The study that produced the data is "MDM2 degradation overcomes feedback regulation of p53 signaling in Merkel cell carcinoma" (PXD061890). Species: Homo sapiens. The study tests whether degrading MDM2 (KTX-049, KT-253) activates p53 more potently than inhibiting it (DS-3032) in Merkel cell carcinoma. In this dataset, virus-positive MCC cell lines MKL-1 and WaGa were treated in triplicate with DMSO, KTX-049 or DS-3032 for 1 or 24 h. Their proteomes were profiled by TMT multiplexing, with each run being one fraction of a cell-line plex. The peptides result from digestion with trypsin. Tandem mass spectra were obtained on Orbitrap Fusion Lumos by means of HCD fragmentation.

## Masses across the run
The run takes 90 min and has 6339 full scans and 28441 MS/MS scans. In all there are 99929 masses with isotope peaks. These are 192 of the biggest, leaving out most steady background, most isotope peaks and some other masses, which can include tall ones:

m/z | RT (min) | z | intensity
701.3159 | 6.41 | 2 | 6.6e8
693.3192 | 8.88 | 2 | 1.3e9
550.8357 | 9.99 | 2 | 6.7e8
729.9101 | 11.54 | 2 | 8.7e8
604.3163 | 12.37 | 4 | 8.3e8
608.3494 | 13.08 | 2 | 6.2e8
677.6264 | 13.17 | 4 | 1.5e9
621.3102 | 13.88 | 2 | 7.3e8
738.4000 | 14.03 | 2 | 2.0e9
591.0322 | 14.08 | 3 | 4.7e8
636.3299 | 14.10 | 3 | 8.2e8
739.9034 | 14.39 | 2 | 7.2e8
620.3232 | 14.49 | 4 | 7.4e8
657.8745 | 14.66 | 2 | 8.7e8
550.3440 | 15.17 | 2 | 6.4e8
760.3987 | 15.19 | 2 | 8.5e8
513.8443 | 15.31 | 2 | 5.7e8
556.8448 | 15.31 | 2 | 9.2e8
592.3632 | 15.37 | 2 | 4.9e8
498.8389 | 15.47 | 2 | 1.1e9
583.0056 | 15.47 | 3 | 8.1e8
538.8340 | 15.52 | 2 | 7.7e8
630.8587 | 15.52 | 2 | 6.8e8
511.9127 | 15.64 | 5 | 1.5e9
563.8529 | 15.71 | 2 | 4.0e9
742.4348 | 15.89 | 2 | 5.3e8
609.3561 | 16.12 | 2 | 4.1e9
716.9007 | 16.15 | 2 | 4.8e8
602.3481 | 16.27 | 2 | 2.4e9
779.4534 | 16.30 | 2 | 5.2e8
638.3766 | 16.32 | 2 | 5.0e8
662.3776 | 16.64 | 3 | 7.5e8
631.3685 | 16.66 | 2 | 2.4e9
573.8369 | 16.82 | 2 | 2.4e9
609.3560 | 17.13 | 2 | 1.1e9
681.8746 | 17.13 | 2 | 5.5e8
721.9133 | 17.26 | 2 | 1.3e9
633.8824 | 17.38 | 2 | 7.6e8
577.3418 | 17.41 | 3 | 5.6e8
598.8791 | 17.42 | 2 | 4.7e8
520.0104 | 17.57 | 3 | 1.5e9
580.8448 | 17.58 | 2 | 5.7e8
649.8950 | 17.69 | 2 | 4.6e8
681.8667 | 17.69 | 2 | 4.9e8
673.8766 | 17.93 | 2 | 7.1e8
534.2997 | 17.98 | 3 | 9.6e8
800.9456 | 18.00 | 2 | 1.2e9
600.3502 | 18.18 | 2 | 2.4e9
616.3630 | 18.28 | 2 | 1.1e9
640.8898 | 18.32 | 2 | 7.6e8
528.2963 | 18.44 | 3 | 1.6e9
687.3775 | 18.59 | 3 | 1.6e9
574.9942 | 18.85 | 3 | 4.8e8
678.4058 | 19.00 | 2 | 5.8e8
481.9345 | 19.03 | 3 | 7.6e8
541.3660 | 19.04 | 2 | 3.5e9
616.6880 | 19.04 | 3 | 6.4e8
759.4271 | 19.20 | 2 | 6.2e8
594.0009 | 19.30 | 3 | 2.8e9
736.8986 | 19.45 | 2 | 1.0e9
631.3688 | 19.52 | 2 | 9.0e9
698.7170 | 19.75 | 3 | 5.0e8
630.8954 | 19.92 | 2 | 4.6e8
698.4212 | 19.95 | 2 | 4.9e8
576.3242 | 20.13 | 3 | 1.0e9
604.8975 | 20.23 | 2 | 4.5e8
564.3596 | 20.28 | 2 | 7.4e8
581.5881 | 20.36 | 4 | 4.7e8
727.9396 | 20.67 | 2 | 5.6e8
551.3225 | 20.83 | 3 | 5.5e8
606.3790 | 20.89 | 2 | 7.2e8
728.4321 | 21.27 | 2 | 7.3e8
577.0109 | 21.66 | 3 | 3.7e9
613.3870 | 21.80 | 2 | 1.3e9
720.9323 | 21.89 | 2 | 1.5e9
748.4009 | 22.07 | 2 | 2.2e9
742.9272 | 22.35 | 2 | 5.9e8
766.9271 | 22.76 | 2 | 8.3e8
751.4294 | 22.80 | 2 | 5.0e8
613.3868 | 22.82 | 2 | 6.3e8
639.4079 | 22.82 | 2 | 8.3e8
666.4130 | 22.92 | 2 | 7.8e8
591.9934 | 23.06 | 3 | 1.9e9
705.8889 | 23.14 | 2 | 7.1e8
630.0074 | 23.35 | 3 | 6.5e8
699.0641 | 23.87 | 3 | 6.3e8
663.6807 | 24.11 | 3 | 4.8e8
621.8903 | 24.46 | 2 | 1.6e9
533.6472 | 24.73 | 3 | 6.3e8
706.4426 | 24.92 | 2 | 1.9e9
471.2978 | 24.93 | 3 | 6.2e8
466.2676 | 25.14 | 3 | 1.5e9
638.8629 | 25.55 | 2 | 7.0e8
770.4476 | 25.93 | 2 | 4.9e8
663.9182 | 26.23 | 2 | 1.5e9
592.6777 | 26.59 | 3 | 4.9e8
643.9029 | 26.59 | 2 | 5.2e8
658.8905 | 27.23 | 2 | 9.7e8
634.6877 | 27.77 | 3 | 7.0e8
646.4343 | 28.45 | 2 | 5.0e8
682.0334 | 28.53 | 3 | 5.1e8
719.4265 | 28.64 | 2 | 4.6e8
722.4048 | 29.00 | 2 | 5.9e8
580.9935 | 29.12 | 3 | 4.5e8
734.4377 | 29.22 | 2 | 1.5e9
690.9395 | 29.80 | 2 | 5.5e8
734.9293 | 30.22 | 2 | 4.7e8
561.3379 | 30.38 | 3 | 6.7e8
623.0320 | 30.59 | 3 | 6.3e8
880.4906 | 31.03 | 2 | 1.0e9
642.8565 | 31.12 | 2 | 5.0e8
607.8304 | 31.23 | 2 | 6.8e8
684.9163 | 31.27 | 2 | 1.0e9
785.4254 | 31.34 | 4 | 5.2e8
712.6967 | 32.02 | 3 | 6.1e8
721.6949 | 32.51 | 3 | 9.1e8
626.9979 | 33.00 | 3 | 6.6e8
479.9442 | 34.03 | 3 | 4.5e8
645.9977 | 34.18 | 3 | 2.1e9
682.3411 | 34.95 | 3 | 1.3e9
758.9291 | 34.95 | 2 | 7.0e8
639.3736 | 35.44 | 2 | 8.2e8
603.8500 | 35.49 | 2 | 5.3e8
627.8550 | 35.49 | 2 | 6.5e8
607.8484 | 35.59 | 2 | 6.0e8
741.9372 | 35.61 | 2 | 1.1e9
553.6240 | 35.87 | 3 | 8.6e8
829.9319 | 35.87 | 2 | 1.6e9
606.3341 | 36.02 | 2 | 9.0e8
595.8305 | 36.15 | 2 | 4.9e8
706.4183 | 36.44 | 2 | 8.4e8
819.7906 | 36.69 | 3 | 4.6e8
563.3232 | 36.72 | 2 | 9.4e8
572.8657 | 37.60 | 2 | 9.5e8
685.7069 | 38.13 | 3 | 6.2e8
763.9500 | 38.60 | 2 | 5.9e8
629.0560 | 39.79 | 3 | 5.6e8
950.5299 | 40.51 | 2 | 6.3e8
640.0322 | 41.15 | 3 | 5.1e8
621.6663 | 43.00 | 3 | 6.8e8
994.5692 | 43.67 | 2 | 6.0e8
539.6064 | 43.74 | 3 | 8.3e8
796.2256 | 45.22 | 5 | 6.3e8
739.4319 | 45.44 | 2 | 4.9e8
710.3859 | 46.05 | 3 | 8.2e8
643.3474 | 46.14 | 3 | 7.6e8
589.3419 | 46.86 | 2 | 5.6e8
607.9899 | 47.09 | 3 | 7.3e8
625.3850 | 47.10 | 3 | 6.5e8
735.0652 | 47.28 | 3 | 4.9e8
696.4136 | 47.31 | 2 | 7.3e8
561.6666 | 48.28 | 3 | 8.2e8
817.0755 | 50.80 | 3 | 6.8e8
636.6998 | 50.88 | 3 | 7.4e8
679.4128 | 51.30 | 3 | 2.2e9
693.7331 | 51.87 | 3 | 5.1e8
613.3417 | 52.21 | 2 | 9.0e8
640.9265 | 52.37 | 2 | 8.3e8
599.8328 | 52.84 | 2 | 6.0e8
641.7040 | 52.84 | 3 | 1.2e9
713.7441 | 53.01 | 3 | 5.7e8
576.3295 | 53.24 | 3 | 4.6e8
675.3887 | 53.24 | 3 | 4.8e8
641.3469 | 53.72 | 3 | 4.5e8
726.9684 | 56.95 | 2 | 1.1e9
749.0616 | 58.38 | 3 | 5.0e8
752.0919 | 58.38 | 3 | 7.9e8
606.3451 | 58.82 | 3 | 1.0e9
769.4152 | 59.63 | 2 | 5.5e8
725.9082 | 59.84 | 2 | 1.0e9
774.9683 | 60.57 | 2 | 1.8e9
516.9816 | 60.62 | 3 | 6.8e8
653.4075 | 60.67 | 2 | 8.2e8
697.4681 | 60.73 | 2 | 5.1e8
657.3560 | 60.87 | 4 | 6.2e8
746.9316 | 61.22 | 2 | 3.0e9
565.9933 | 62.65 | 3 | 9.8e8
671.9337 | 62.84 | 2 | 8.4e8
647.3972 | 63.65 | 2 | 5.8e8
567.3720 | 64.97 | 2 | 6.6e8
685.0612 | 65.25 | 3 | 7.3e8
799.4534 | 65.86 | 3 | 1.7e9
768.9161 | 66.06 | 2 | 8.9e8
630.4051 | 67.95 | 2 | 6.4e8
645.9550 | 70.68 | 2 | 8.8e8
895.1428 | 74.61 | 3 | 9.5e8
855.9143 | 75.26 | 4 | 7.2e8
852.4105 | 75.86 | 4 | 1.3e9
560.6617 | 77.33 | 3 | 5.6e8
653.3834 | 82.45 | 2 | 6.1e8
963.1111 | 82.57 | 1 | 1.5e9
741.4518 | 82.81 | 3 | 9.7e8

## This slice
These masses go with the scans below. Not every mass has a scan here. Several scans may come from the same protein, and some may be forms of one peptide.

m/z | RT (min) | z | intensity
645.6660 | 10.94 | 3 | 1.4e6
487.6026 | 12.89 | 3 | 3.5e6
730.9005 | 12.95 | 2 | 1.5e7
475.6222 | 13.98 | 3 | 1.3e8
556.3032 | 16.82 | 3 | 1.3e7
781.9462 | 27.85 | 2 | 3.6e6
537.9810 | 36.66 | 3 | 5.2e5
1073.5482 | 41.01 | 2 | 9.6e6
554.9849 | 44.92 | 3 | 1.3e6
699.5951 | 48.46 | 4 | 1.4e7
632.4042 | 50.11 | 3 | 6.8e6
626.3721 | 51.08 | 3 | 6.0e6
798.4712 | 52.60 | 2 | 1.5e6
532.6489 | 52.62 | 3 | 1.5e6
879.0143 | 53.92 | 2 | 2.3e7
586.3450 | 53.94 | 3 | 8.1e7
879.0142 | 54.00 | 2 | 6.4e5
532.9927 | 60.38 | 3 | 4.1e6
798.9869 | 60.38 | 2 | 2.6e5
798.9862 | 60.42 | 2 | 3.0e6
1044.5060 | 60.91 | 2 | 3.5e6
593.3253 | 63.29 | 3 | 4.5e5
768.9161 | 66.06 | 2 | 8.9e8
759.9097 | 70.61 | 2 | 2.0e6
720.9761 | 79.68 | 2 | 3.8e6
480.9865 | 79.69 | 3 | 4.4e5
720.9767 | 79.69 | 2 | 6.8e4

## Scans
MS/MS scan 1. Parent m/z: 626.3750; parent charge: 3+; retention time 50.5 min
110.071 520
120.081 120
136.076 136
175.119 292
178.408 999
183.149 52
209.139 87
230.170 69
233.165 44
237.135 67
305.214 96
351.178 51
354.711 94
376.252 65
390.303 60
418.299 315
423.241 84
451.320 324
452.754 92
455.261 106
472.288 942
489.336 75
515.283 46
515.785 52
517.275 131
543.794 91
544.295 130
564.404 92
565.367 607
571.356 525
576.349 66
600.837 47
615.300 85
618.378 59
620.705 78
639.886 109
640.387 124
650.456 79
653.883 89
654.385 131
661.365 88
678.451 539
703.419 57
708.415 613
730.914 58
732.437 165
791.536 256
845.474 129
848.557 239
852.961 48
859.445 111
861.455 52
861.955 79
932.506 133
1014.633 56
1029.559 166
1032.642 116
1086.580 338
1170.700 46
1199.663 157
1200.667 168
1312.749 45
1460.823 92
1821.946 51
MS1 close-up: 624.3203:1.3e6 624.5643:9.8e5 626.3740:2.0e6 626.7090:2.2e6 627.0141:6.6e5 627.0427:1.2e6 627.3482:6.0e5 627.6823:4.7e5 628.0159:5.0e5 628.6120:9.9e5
Peptide call: [TMTpro]-IFILGPSHHVPLSR, firm, 99%
From: Protein MEMO1 (MEMO1, Q9Y316)
Explained peaks:
175.12 y1
472.29 y4
571.36 y5
708.42 y6
354.71 y6 2+
845.47 y7
423.24 y7 2+
932.51 y8
1029.56 y9
515.28 y9 2+
1086.58 y10
543.79 y10 2+
1199.66 y11
1312.75 y12
418.30 b1
565.37 b2
678.45 b3
791.54 b4
848.56 b5
1032.64 b7
653.88 b9 2+
703.42 b10 2+
455.26 y4-NH3
1014.63 b7-H2O
576.35 b8-H2O 2+
390.30 a1
650.46 a3
620.71 prec-NH3 3+
209.14 int. HV-CO
237.14 int. HV
110.07 imm H
120.08 imm F
305.21 cleaved tag
515.79 y9 2+ 13C
654.39 b9 2+ 13C
1200.67 y11 13C

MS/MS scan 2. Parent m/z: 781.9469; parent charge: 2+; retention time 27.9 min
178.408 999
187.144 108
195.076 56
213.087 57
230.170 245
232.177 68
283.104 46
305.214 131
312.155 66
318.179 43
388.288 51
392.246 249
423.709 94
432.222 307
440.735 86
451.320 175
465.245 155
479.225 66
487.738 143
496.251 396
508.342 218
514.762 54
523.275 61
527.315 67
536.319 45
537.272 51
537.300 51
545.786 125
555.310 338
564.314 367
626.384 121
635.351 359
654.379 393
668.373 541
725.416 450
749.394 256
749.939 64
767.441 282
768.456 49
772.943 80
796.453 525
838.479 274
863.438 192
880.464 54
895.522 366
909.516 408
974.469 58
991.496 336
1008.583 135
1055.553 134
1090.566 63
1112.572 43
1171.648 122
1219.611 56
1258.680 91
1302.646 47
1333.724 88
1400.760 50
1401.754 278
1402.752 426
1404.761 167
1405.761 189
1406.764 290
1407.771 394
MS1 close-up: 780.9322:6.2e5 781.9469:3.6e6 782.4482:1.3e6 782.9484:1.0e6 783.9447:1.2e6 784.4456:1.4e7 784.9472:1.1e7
Peptide call: [TMTpro]-SYVAAVC[Carbamidomethyl]GK[TMTpro], firm, 99%
From: Unconventional myosin-Ib (MYO1B, O43795) (or a close relative)
Explained peaks:
451.32 y1
508.34 y2
668.37 y3
767.44 y4
838.48 y5
909.52 y6
1008.58 y7
1171.65 y8
392.25 b1
555.31 b2
654.38 b3
725.42 b4
796.45 b5
895.52 b6
1055.55 b7
1112.57 b8
537.30 b2-H2O
527.32 a2
626.38 a3
768.46 a5
772.94 prec-H2O 2+
305.21 cleaved tag

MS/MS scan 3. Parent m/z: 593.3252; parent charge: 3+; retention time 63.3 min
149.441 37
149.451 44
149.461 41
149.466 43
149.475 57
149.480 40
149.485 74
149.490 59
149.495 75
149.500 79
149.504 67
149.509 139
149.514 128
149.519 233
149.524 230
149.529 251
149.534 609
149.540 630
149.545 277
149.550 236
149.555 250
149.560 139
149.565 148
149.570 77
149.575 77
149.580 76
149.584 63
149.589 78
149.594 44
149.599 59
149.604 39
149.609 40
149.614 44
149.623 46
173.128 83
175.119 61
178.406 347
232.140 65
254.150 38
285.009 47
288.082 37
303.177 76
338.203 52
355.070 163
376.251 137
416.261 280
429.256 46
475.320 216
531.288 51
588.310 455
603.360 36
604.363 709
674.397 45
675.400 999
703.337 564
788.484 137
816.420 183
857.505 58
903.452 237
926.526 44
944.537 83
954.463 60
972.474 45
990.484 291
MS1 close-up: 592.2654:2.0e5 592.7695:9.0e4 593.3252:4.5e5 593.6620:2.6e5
Peptide call: [TMTpro]-AVEALSSLDGDLAGR, firm, 99%
From: Creatine kinase B-type (CKB, P12277)
Explained peaks:
175.12 y1
232.14 y2
303.18 y3
416.26 y4
531.29 y5
588.31 y6
703.34 y7
816.42 y8
903.45 y9
990.48 y10
376.25 b1
475.32 b2
604.36 b3
675.40 b4
788.48 b5
972.47 y10-H2O
857.51 b6-H2O
944.54 b7-H2O
288.08 int. DGD

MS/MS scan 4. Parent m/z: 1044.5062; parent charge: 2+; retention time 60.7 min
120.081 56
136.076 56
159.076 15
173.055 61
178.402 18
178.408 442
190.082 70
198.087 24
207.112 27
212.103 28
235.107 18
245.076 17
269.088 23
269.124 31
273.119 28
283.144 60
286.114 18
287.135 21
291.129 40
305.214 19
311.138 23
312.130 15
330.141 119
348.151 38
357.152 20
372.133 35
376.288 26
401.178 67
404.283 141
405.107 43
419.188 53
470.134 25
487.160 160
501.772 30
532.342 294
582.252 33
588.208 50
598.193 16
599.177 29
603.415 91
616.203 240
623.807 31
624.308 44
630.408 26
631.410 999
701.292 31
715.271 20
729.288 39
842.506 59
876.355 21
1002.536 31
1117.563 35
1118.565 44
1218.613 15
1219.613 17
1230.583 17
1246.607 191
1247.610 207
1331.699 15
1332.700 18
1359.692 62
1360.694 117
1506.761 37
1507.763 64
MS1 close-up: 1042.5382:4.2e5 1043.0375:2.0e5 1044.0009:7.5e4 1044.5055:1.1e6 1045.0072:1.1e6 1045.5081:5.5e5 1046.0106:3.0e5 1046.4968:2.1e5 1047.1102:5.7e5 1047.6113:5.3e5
Peptide call: [TMTpro]-VQVPNC[Carbamidomethyl]DEIFYAGTGN, firm, 99%
From: Coatomer subunit alpha (COPA, P53621)
Explained peaks:
190.08 y2
291.13 y3
348.15 y4
419.19 y5
582.25 y6
404.28 b1
532.34 b2
631.41 b3
842.51 b5
1002.54 b6
1117.56 b7
1246.61 b8
1359.69 b9
1506.76 b10
173.06 y2-NH3
273.12 y3-H2O
330.14 y4-H2O
401.18 y5-H2O
376.29 a1
603.42 a3
1218.61 a8
1331.70 a9
159.08 int. GT
207.11 int. YA-CO
212.10 int. PN
235.11 int. YA
245.08 int. DE
283.14 int. FY-CO
287.14 int. AGTG
311.14 int. FY
372.13 int. PNC[Carbamidomethyl]
405.11 int. C[Carbamidomethyl]DE
487.16 int. PNC[Carbamidomethyl]D
616.20 int. PNC[Carbamidomethyl]DE
729.29 int. PNC[Carbamidomethyl]DEI
120.08 imm F
136.08 imm Y
305.21 cleaved tag
1118.57 b7 13C
1219.61 a8 13C
1247.61 b8 13C
1332.70 a9 13C
1507.76 b10 13C

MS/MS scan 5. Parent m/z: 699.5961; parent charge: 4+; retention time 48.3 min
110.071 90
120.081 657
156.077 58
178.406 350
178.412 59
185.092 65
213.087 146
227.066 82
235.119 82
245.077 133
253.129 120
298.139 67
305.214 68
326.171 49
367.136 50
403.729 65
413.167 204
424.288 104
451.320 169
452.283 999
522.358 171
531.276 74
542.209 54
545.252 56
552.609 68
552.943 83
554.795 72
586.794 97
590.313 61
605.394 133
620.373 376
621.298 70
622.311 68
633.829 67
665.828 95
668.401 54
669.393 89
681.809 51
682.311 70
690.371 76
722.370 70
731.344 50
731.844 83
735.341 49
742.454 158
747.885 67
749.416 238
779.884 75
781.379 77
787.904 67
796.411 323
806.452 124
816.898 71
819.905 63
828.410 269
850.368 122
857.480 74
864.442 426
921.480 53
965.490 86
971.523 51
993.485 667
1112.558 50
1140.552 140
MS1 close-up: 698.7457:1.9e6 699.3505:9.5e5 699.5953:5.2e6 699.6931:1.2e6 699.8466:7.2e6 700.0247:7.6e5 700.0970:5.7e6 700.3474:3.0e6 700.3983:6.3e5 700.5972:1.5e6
Peptide call: [TMTpro]-FPAEDEFPDLSAHNN[Deamidated]HM[Oxidation]AK[TMTpro], good, 90%; or [TMTpro]-FPAEDEFPDLSAHN[Deamidated]NHM[Oxidation]AK[TMTpro], speculative, 5%
From: Creatine kinase B-type (CKB, P12277)
Explained peaks (best match):
451.32 y1
522.36 y2
669.39 y3
806.45 y4
403.73 y4 2+
921.48 y5
586.79 y7 2+
622.31 y8 2+
665.83 y9 2+
722.37 y10 2+
779.88 y11 2+
828.41 y12 2+
552.61 y12 3+
452.28 b1
620.37 b3
749.42 b4
864.44 b5
993.49 b6
1140.55 b7
605.39 y3-CH4SO
742.45 y4-CH4SO
857.48 y5-CH4SO
971.52 y6-CH4SO
554.80 y7-CH4SO 2+
590.31 y8-CH4SO 2+
633.83 y9-CH4SO 2+
690.37 y10-CH4SO 2+
747.89 y11-CH4SO 2+
796.41 y12-CH4SO 2+
819.91 y12-NH3 2+
424.29 a1
965.49 a6
1112.56 a7
185.09 int. PD-CO
213.09 int. PD
227.07 int. ED-H2O
245.08 int. ED
298.14 int. PAE
326.17 int. PDL
367.14 int. HNN[Deamidated]
413.17 int. PAED
542.21 int. PAEDE
621.30 int. PDLSAH
110.07 imm H
120.08 imm F
305.21 cleaved tag
552.94 y12 3+ 13C

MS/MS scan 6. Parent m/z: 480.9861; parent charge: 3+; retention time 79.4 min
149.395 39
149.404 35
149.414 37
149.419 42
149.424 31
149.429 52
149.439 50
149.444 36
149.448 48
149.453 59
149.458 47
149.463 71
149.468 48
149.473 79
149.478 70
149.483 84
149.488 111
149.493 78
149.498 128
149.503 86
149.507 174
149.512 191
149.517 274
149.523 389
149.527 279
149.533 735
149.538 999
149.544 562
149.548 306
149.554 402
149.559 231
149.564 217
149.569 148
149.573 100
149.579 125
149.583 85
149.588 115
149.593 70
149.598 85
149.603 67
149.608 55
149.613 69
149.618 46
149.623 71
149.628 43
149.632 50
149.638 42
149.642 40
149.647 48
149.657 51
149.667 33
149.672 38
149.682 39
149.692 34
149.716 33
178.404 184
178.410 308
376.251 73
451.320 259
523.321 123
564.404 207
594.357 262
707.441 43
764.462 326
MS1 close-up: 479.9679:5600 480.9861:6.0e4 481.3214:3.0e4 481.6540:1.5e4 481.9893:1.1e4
Peptide call: [TMTpro]-AFALGILK[TMTpro], good, 90%
From: N-alpha-acetyltransferase 35, NatC auxiliary subunit (NAA35, Q5VZE5)
Explained peaks:
451.32 y1
564.40 y2
376.25 b1
523.32 b2
594.36 b3
707.44 b4
764.46 b5

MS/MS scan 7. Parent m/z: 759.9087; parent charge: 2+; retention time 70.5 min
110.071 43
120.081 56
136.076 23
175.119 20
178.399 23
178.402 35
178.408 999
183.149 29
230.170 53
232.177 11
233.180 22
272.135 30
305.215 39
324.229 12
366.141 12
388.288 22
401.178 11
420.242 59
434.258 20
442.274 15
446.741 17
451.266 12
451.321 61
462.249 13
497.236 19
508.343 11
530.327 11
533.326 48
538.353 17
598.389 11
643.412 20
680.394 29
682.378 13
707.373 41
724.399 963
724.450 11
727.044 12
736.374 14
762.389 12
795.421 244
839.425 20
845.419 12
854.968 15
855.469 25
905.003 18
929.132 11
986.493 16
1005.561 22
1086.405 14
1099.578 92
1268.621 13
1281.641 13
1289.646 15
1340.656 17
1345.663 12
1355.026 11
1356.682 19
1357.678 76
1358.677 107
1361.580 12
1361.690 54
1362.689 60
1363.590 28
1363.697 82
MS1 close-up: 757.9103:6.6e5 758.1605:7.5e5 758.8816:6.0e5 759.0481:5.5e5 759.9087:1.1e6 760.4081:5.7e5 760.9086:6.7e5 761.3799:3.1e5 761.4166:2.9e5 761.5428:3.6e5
Peptide call: [TMTpro]-DLFDPIIED[Dehydrated]R, fair, 80%; or [TMTpro]-DLFDPIIE[Dehydrated]DR, speculative, 10%
From: Creatine kinase B-type (CKB, P12277)
Explained peaks (best match):
175.12 y1
272.14 y2
401.18 y3
724.40 y6
839.43 y7
986.49 y8
1099.58 y9
420.24 b1
533.33 b2
680.39 b3
795.42 b4
1005.56 b6
497.24 y4-NH3
707.37 y6-NH3
324.23 int. PII
120.08 imm F
305.22 cleaved tag

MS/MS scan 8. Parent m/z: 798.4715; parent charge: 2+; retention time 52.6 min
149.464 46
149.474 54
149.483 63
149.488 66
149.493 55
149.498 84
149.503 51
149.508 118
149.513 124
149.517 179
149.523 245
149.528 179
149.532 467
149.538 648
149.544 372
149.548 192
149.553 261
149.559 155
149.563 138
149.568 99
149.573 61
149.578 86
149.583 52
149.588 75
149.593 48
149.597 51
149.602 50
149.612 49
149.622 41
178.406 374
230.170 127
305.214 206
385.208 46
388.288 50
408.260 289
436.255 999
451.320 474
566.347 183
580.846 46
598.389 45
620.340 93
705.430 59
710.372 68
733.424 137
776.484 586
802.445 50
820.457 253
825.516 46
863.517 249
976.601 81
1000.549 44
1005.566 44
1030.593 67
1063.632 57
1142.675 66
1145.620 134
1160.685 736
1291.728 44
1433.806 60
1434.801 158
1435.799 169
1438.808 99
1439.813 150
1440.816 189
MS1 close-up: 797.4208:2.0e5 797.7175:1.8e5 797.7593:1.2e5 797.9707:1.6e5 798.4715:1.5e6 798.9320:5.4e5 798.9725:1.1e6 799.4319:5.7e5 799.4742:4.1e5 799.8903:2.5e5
Peptide call: [TMTpro]-MPSLSPIDK[TMTpro], firm, 99%
From: Unconventional myosin-Ib (MYO1B, O43795)
Explained peaks:
451.32 y1
566.35 y2
776.48 y4
863.52 y5
976.60 y6
1063.63 y7
1160.69 y8
580.85 y8 2+
436.26 b1
620.34 b3
733.42 b4
820.46 b5
1030.59 b7
1145.62 b8
1142.68 y8-H2O
802.45 b5-H2O
408.26 a1
705.43 a4
385.21 int. PSLS
305.21 cleaved tag

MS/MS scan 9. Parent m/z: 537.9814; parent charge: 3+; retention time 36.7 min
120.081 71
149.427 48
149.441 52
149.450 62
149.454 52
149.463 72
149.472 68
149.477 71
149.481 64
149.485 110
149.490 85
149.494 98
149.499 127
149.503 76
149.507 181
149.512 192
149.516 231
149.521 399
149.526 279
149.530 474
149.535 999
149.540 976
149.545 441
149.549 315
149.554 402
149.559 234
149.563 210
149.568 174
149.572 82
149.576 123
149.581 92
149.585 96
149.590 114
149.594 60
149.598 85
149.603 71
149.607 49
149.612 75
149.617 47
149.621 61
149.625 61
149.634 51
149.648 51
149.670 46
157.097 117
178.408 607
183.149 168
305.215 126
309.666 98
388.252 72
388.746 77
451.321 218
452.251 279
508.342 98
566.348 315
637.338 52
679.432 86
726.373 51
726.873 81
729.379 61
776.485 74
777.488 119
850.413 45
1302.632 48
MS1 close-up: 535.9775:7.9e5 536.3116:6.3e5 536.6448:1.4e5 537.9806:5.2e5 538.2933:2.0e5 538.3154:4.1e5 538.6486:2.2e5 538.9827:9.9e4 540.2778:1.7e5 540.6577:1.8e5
Against scan 8, the neutral mass is about 15.99 Da heavier. The peaks in common include that scan's y1, y2 and y4. Shifted by that mass: scan 8's b1 to 452.25.
Peptide call: [TMTpro]-M[Oxidation]PSLSPIDK[TMTpro], good, 90%
From: Unconventional myosin-Ib (MYO1B, O43795)
Explained peaks:
451.32 y1
566.35 y2
679.43 y3
776.49 y4
388.75 y4 2+
452.25 b1
305.22 cleaved tag

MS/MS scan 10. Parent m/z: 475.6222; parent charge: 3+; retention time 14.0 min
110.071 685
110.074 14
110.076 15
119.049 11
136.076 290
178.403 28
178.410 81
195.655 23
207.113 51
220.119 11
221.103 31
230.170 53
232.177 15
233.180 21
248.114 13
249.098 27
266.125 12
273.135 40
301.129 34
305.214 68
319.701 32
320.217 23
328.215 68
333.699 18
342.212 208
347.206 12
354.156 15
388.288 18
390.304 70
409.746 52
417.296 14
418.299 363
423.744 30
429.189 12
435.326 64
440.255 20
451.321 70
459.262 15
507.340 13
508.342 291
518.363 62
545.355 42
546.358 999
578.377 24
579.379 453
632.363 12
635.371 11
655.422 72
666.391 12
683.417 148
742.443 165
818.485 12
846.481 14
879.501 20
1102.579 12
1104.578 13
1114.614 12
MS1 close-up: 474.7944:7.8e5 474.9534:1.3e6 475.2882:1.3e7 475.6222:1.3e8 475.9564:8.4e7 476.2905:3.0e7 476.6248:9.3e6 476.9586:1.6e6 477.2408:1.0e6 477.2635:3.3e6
Peptide call: [TMTpro]-IQHYAGK[TMTpro], firm, 99%
From: Unconventional myosin-Ib (MYO1B, O43795) (or a close relative)
Explained peaks:
451.32 y1
508.34 y2
579.38 y3
742.44 y4
879.50 y5
440.26 y5 2+
418.30 b1
546.36 b2
683.42 b3
342.21 b3 2+
846.48 b4
423.74 b4 2+
459.26 b5 2+
666.39 b3-NH3
333.70 b3-NH3 2+
390.30 a1
518.36 a2
655.42 a3
818.49 a4
266.13 int. QH
273.14 int. HY-CO
301.13 int. HY
429.19 int. QHY
110.07 imm H
136.08 imm Y
305.21 cleaved tag

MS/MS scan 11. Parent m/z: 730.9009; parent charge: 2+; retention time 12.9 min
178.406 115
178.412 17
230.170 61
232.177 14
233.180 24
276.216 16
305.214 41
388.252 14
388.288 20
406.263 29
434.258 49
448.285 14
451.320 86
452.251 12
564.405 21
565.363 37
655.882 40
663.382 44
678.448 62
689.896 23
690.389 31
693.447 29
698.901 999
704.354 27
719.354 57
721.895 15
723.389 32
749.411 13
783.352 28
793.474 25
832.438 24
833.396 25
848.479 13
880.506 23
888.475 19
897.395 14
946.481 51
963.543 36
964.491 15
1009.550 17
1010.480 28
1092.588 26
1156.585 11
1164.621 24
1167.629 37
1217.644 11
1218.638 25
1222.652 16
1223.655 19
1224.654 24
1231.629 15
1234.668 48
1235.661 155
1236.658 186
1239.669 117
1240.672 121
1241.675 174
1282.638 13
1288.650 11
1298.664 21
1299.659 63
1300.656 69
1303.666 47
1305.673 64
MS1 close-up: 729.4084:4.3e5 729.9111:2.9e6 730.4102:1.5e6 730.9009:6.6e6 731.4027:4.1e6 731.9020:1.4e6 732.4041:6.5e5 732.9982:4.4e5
Peptide call: [TMTpro]-EM[Oxidation]SDLNK[TMTpro], good, 90%
From: N-alpha-acetyltransferase 35, NatC auxiliary subunit (NAA35, Q5VZE5)
Explained peaks:
451.32 y1
565.36 y2
678.45 y3
793.47 y4
880.51 y5
434.26 b1
783.35 b4
1010.48 b6
963.54 y6-CH4SO
719.35 b4-CH4SO
832.44 b5-CH4SO
946.48 b6-CH4SO
406.26 a1
698.90 prec-CH4SO 2+
721.90 prec-H2O 2+
305.21 cleaved tag

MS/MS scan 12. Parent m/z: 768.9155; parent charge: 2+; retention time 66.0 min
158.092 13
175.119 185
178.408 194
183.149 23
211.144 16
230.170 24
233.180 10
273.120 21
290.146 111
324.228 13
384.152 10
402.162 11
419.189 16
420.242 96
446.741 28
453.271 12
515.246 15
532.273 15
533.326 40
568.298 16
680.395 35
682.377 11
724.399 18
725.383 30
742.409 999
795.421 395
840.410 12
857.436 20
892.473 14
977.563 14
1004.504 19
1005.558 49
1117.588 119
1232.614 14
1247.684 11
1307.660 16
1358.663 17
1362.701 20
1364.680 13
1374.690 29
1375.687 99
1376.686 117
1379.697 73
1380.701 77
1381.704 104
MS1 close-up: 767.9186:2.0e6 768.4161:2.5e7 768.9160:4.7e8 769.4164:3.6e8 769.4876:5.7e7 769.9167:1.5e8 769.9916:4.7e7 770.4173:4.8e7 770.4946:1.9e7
Peptide call: [TMTpro]-DLFDPIIEDR, firm, 99%
From: Creatine kinase B-type (CKB, P12277)
Explained peaks:
175.12 y1
290.15 y2
419.19 y3
532.27 y4
742.41 y6
857.44 y7
1004.50 y8
1117.59 y9
420.24 b1
533.33 b2
680.40 b3
795.42 b4
892.47 b5
1005.56 b6
1247.68 b8
1362.70 b9
158.09 y1-NH3
273.12 y2-NH3
402.16 y3-NH3
515.25 y4-NH3
724.40 y6-H2O
725.38 y6-NH3
840.41 y7-NH3
977.56 a6
183.15 int. PI-CO
211.14 int. PI
324.23 int. PII
453.27 int. PIIE
568.30 int. PIIED

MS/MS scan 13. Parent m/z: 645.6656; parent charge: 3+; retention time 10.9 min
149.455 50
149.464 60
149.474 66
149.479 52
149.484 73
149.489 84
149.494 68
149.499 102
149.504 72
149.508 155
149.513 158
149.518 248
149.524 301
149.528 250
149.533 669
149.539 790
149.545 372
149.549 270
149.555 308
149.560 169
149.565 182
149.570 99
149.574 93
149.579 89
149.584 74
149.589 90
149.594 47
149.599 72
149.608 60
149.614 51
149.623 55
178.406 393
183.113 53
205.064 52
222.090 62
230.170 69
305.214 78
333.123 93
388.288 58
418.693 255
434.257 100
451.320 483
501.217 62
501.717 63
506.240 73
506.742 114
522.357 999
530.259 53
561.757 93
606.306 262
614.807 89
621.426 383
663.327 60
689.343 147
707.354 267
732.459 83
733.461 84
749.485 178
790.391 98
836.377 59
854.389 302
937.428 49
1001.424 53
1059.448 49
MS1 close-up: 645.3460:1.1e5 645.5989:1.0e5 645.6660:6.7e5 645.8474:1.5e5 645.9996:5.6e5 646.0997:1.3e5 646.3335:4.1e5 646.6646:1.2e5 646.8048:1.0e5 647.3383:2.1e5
Peptide call: [TMTpro]-EGDTM[Oxidation]M[Oxidation]GQQVAK[TMTpro], firm, 99%
From: Prostaglandin reductase 1 (PTGR1, Q14914)
Explained peaks:
451.32 y1
522.36 y2
621.43 y3
749.49 y4
434.26 b1
606.31 b3
707.35 b4
854.39 b5
1001.42 b6
732.46 y4-NH3
689.34 b4-H2O
790.39 b5-CH4SO
836.38 b5-H2O
937.43 b6-CH4SO
333.12 int. M[Oxidation]GQ
305.21 cleaved tag

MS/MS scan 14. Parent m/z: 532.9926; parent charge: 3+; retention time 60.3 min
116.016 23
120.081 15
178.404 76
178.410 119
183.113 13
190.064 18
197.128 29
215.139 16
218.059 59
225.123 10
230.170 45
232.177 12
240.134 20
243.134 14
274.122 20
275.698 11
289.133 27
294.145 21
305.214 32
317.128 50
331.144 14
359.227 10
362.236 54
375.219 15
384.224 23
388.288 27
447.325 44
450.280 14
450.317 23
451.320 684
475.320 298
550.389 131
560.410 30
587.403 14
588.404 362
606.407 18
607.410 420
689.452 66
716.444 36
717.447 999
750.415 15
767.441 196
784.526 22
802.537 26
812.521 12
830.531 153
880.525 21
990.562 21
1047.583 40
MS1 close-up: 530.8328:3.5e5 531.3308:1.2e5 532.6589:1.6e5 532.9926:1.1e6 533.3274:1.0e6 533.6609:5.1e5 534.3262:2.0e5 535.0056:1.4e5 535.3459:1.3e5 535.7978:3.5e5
Peptide call: [TMTpro]-GLLEIC[Carbamidomethyl]GVK[TMTpro], firm, 99%
From: Prostaglandin reductase 1 (PTGR1, Q14914)
Explained peaks:
451.32 y1
550.39 y2
275.70 y2 2+
607.41 y3
767.44 y4
384.22 y4 2+
880.53 y5
362.24 b1
475.32 b2
588.40 b3
717.45 b4
830.53 b5
990.56 b6
1047.58 b7
750.42 y4-NH3
812.52 b5-H2O
447.33 a2
560.41 a3
689.45 a4
802.54 a5
190.06 int. C[Carbamidomethyl]G-CO
215.14 int. LE-CO
218.06 int. C[Carbamidomethyl]G
225.12 int. LE-H2O
243.13 int. LE
274.12 int. IC[Carbamidomethyl]
317.13 int. C[Carbamidomethyl]GV
331.14 int. IC[Carbamidomethyl]G
305.21 cleaved tag

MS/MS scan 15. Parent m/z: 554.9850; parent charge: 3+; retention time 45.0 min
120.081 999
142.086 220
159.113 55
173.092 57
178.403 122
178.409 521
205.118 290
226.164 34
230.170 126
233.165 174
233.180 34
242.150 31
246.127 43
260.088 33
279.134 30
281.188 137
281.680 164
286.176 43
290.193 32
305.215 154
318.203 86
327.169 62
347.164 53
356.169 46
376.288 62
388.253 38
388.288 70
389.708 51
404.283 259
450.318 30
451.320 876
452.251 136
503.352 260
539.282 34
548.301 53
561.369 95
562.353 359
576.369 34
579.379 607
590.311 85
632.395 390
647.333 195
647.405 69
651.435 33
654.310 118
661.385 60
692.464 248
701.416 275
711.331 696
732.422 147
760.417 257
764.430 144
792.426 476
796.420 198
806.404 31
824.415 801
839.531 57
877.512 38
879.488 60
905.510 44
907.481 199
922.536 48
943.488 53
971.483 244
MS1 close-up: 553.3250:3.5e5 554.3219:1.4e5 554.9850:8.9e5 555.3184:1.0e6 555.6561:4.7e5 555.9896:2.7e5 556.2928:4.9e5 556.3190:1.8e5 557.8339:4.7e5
Peptide call: [TMTpro]-M[Oxidation]SDGLFLQK[TMTpro], firm, 99%
From: Isocitrate dehydrogenase [NAD] subunit alpha, mitochondrial (IDH3A, P50213)
Explained peaks:
451.32 y1
226.16 y1 2+
579.38 y2
290.19 y2 2+
692.46 y3
839.53 y4
452.25 b1
539.28 b2
654.31 b3
711.33 b4
824.42 b5
971.48 b6
561.37 y2-H2O
562.35 y2-NH3
281.68 y2-NH3 2+
590.31 b3-CH4SO
647.33 b4-CH4SO
760.42 b5-CH4SO
806.40 b5-H2O
907.48 b6-CH4SO
796.42 a5
943.49 a6
242.15 int. LQ
260.09 int. SDG
120.08 imm F
305.22 cleaved tag

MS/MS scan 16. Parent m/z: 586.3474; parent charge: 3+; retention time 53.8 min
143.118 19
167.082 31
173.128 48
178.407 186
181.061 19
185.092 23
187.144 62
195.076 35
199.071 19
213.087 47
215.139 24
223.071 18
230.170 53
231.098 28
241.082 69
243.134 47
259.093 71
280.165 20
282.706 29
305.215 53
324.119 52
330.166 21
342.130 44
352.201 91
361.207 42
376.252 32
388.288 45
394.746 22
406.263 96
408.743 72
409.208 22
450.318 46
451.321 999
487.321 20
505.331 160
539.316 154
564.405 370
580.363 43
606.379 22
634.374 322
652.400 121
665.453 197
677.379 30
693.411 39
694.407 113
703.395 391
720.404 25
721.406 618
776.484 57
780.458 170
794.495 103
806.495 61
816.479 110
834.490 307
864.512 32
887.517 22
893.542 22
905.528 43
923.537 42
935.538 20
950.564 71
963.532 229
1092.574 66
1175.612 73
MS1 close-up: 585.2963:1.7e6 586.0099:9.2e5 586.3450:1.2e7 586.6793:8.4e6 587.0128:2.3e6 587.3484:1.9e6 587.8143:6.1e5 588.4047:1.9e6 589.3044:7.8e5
Peptide call: [TMTpro]-TVESLEETLK[TMTpro], firm, 99%
From: Prostaglandin reductase 1 (PTGR1, Q14914)
Explained peaks:
451.32 y1
564.41 y2
282.71 y2 2+
665.45 y3
794.50 y4
923.54 y5
406.26 b1
505.33 b2
634.37 b3
721.41 b4
834.49 b5
963.53 b6
1092.57 b7
776.48 y4-H2O
905.53 y5-H2O
487.32 b2-H2O
703.40 b4-H2O
816.48 b5-H2O
1175.61 b8-H2O
606.38 a3
693.41 a4
806.50 a5
935.54 a6
187.14 int. TL-CO
213.09 int. ET-H2O
215.14 int. TL
231.10 int. ET
241.08 int. EE-H2O
243.13 int. LE
259.09 int. EE
330.17 int. ESL
305.22 cleaved tag
Probably mixed in: [TMTpro]-AYLQLGINEK[TMTpro], charge 3, m/z 586.35; its peaks: b2 539.32, y2 580.36, b3 652.40, y3 694.41, b4 780.46, y5 864.51, b5 893.54, b6 950.56

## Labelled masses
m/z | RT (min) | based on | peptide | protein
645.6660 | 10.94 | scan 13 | [TMTpro]-EGDTM[Oxidation]M[Oxidation]GQQVAK[TMTpro] | PTGR1
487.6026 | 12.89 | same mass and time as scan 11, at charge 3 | [TMTpro]-EM[Oxidation]SDLNK[TMTpro] | NAA35
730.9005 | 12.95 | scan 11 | [TMTpro]-EM[Oxidation]SDLNK[TMTpro] | NAA35
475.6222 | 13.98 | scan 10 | [TMTpro]-IQHYAGK[TMTpro] | MYO1B (or a close relative)
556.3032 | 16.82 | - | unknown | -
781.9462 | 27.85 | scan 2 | [TMTpro]-SYVAAVC[Carbamidomethyl]GK[TMTpro] | MYO1B (or a close relative)
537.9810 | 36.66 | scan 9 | [TMTpro]-M[Oxidation]PSLSPIDK[TMTpro] | MYO1B
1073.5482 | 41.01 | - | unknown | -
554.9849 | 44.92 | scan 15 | [TMTpro]-M[Oxidation]SDGLFLQK[TMTpro] | IDH3A
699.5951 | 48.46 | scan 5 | [TMTpro]-FPAEDEFPDLSAHNN[Deamidated]HM[Oxidation]AK[TMTpro] (site uncertain) | CKB
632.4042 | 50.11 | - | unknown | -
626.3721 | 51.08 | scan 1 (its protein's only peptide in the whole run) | [TMTpro]-IFILGPSHHVPLSR | MEMO1 (rests on one peptide)
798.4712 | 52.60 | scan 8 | [TMTpro]-MPSLSPIDK[TMTpro] | MYO1B
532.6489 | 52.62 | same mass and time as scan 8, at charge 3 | [TMTpro]-MPSLSPIDK[TMTpro] | MYO1B
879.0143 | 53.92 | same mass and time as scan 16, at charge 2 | [TMTpro]-TVESLEETLK[TMTpro] | PTGR1
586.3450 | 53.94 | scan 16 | [TMTpro]-TVESLEETLK[TMTpro] | PTGR1
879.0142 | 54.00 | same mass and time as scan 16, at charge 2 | [TMTpro]-TVESLEETLK[TMTpro] | PTGR1
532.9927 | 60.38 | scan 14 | [TMTpro]-GLLEIC[Carbamidomethyl]GVK[TMTpro] | PTGR1
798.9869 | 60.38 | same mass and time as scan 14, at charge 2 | [TMTpro]-GLLEIC[Carbamidomethyl]GVK[TMTpro] | PTGR1
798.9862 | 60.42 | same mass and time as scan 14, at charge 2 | [TMTpro]-GLLEIC[Carbamidomethyl]GVK[TMTpro] | PTGR1
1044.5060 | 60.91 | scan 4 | [TMTpro]-VQVPNC[Carbamidomethyl]DEIFYAGTGN | COPA
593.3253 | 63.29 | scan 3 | [TMTpro]-AVEALSSLDGDLAGR | CKB
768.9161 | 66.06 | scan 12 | [TMTpro]-DLFDPIIEDR | CKB
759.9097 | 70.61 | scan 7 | [TMTpro]-DLFDPIIED[Dehydrated]R (site uncertain) | CKB
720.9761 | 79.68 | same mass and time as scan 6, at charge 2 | [TMTpro]-AFALGILK[TMTpro] | NAA35
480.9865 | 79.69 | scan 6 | [TMTpro]-AFALGILK[TMTpro] | NAA35
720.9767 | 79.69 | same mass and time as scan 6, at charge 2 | [TMTpro]-AFALGILK[TMTpro] | NAA35

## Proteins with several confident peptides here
- Scans 2, 8, 9 and 10: 3 peptides of Unconventional myosin-Ib (MYO1B, O43795). These scans cover residues 123-131, 512-518 and 889-897 of its 1136 residues. 2 of the peptides could also come from a close relative.
- Scans 3, 5, 7 and 12: 3 peptides of Creatine kinase B-type (CKB, P12277). These scans cover residues 14-32, 87-96 and 158-172 of its 381 residues.
- Scans 6 and 11: 2 peptides of N-alpha-acetyltransferase 35, NatC auxiliary subunit (NAA35, Q5VZE5). These scans cover residues 148-155 and 639-645 of its 725 residues.
- Scans 13, 14 and 16: 3 peptides of Prostaglandin reductase 1 (PTGR1, Q14914). These scans cover residues 59-70, 132-140 and 195-204 of its 329 residues.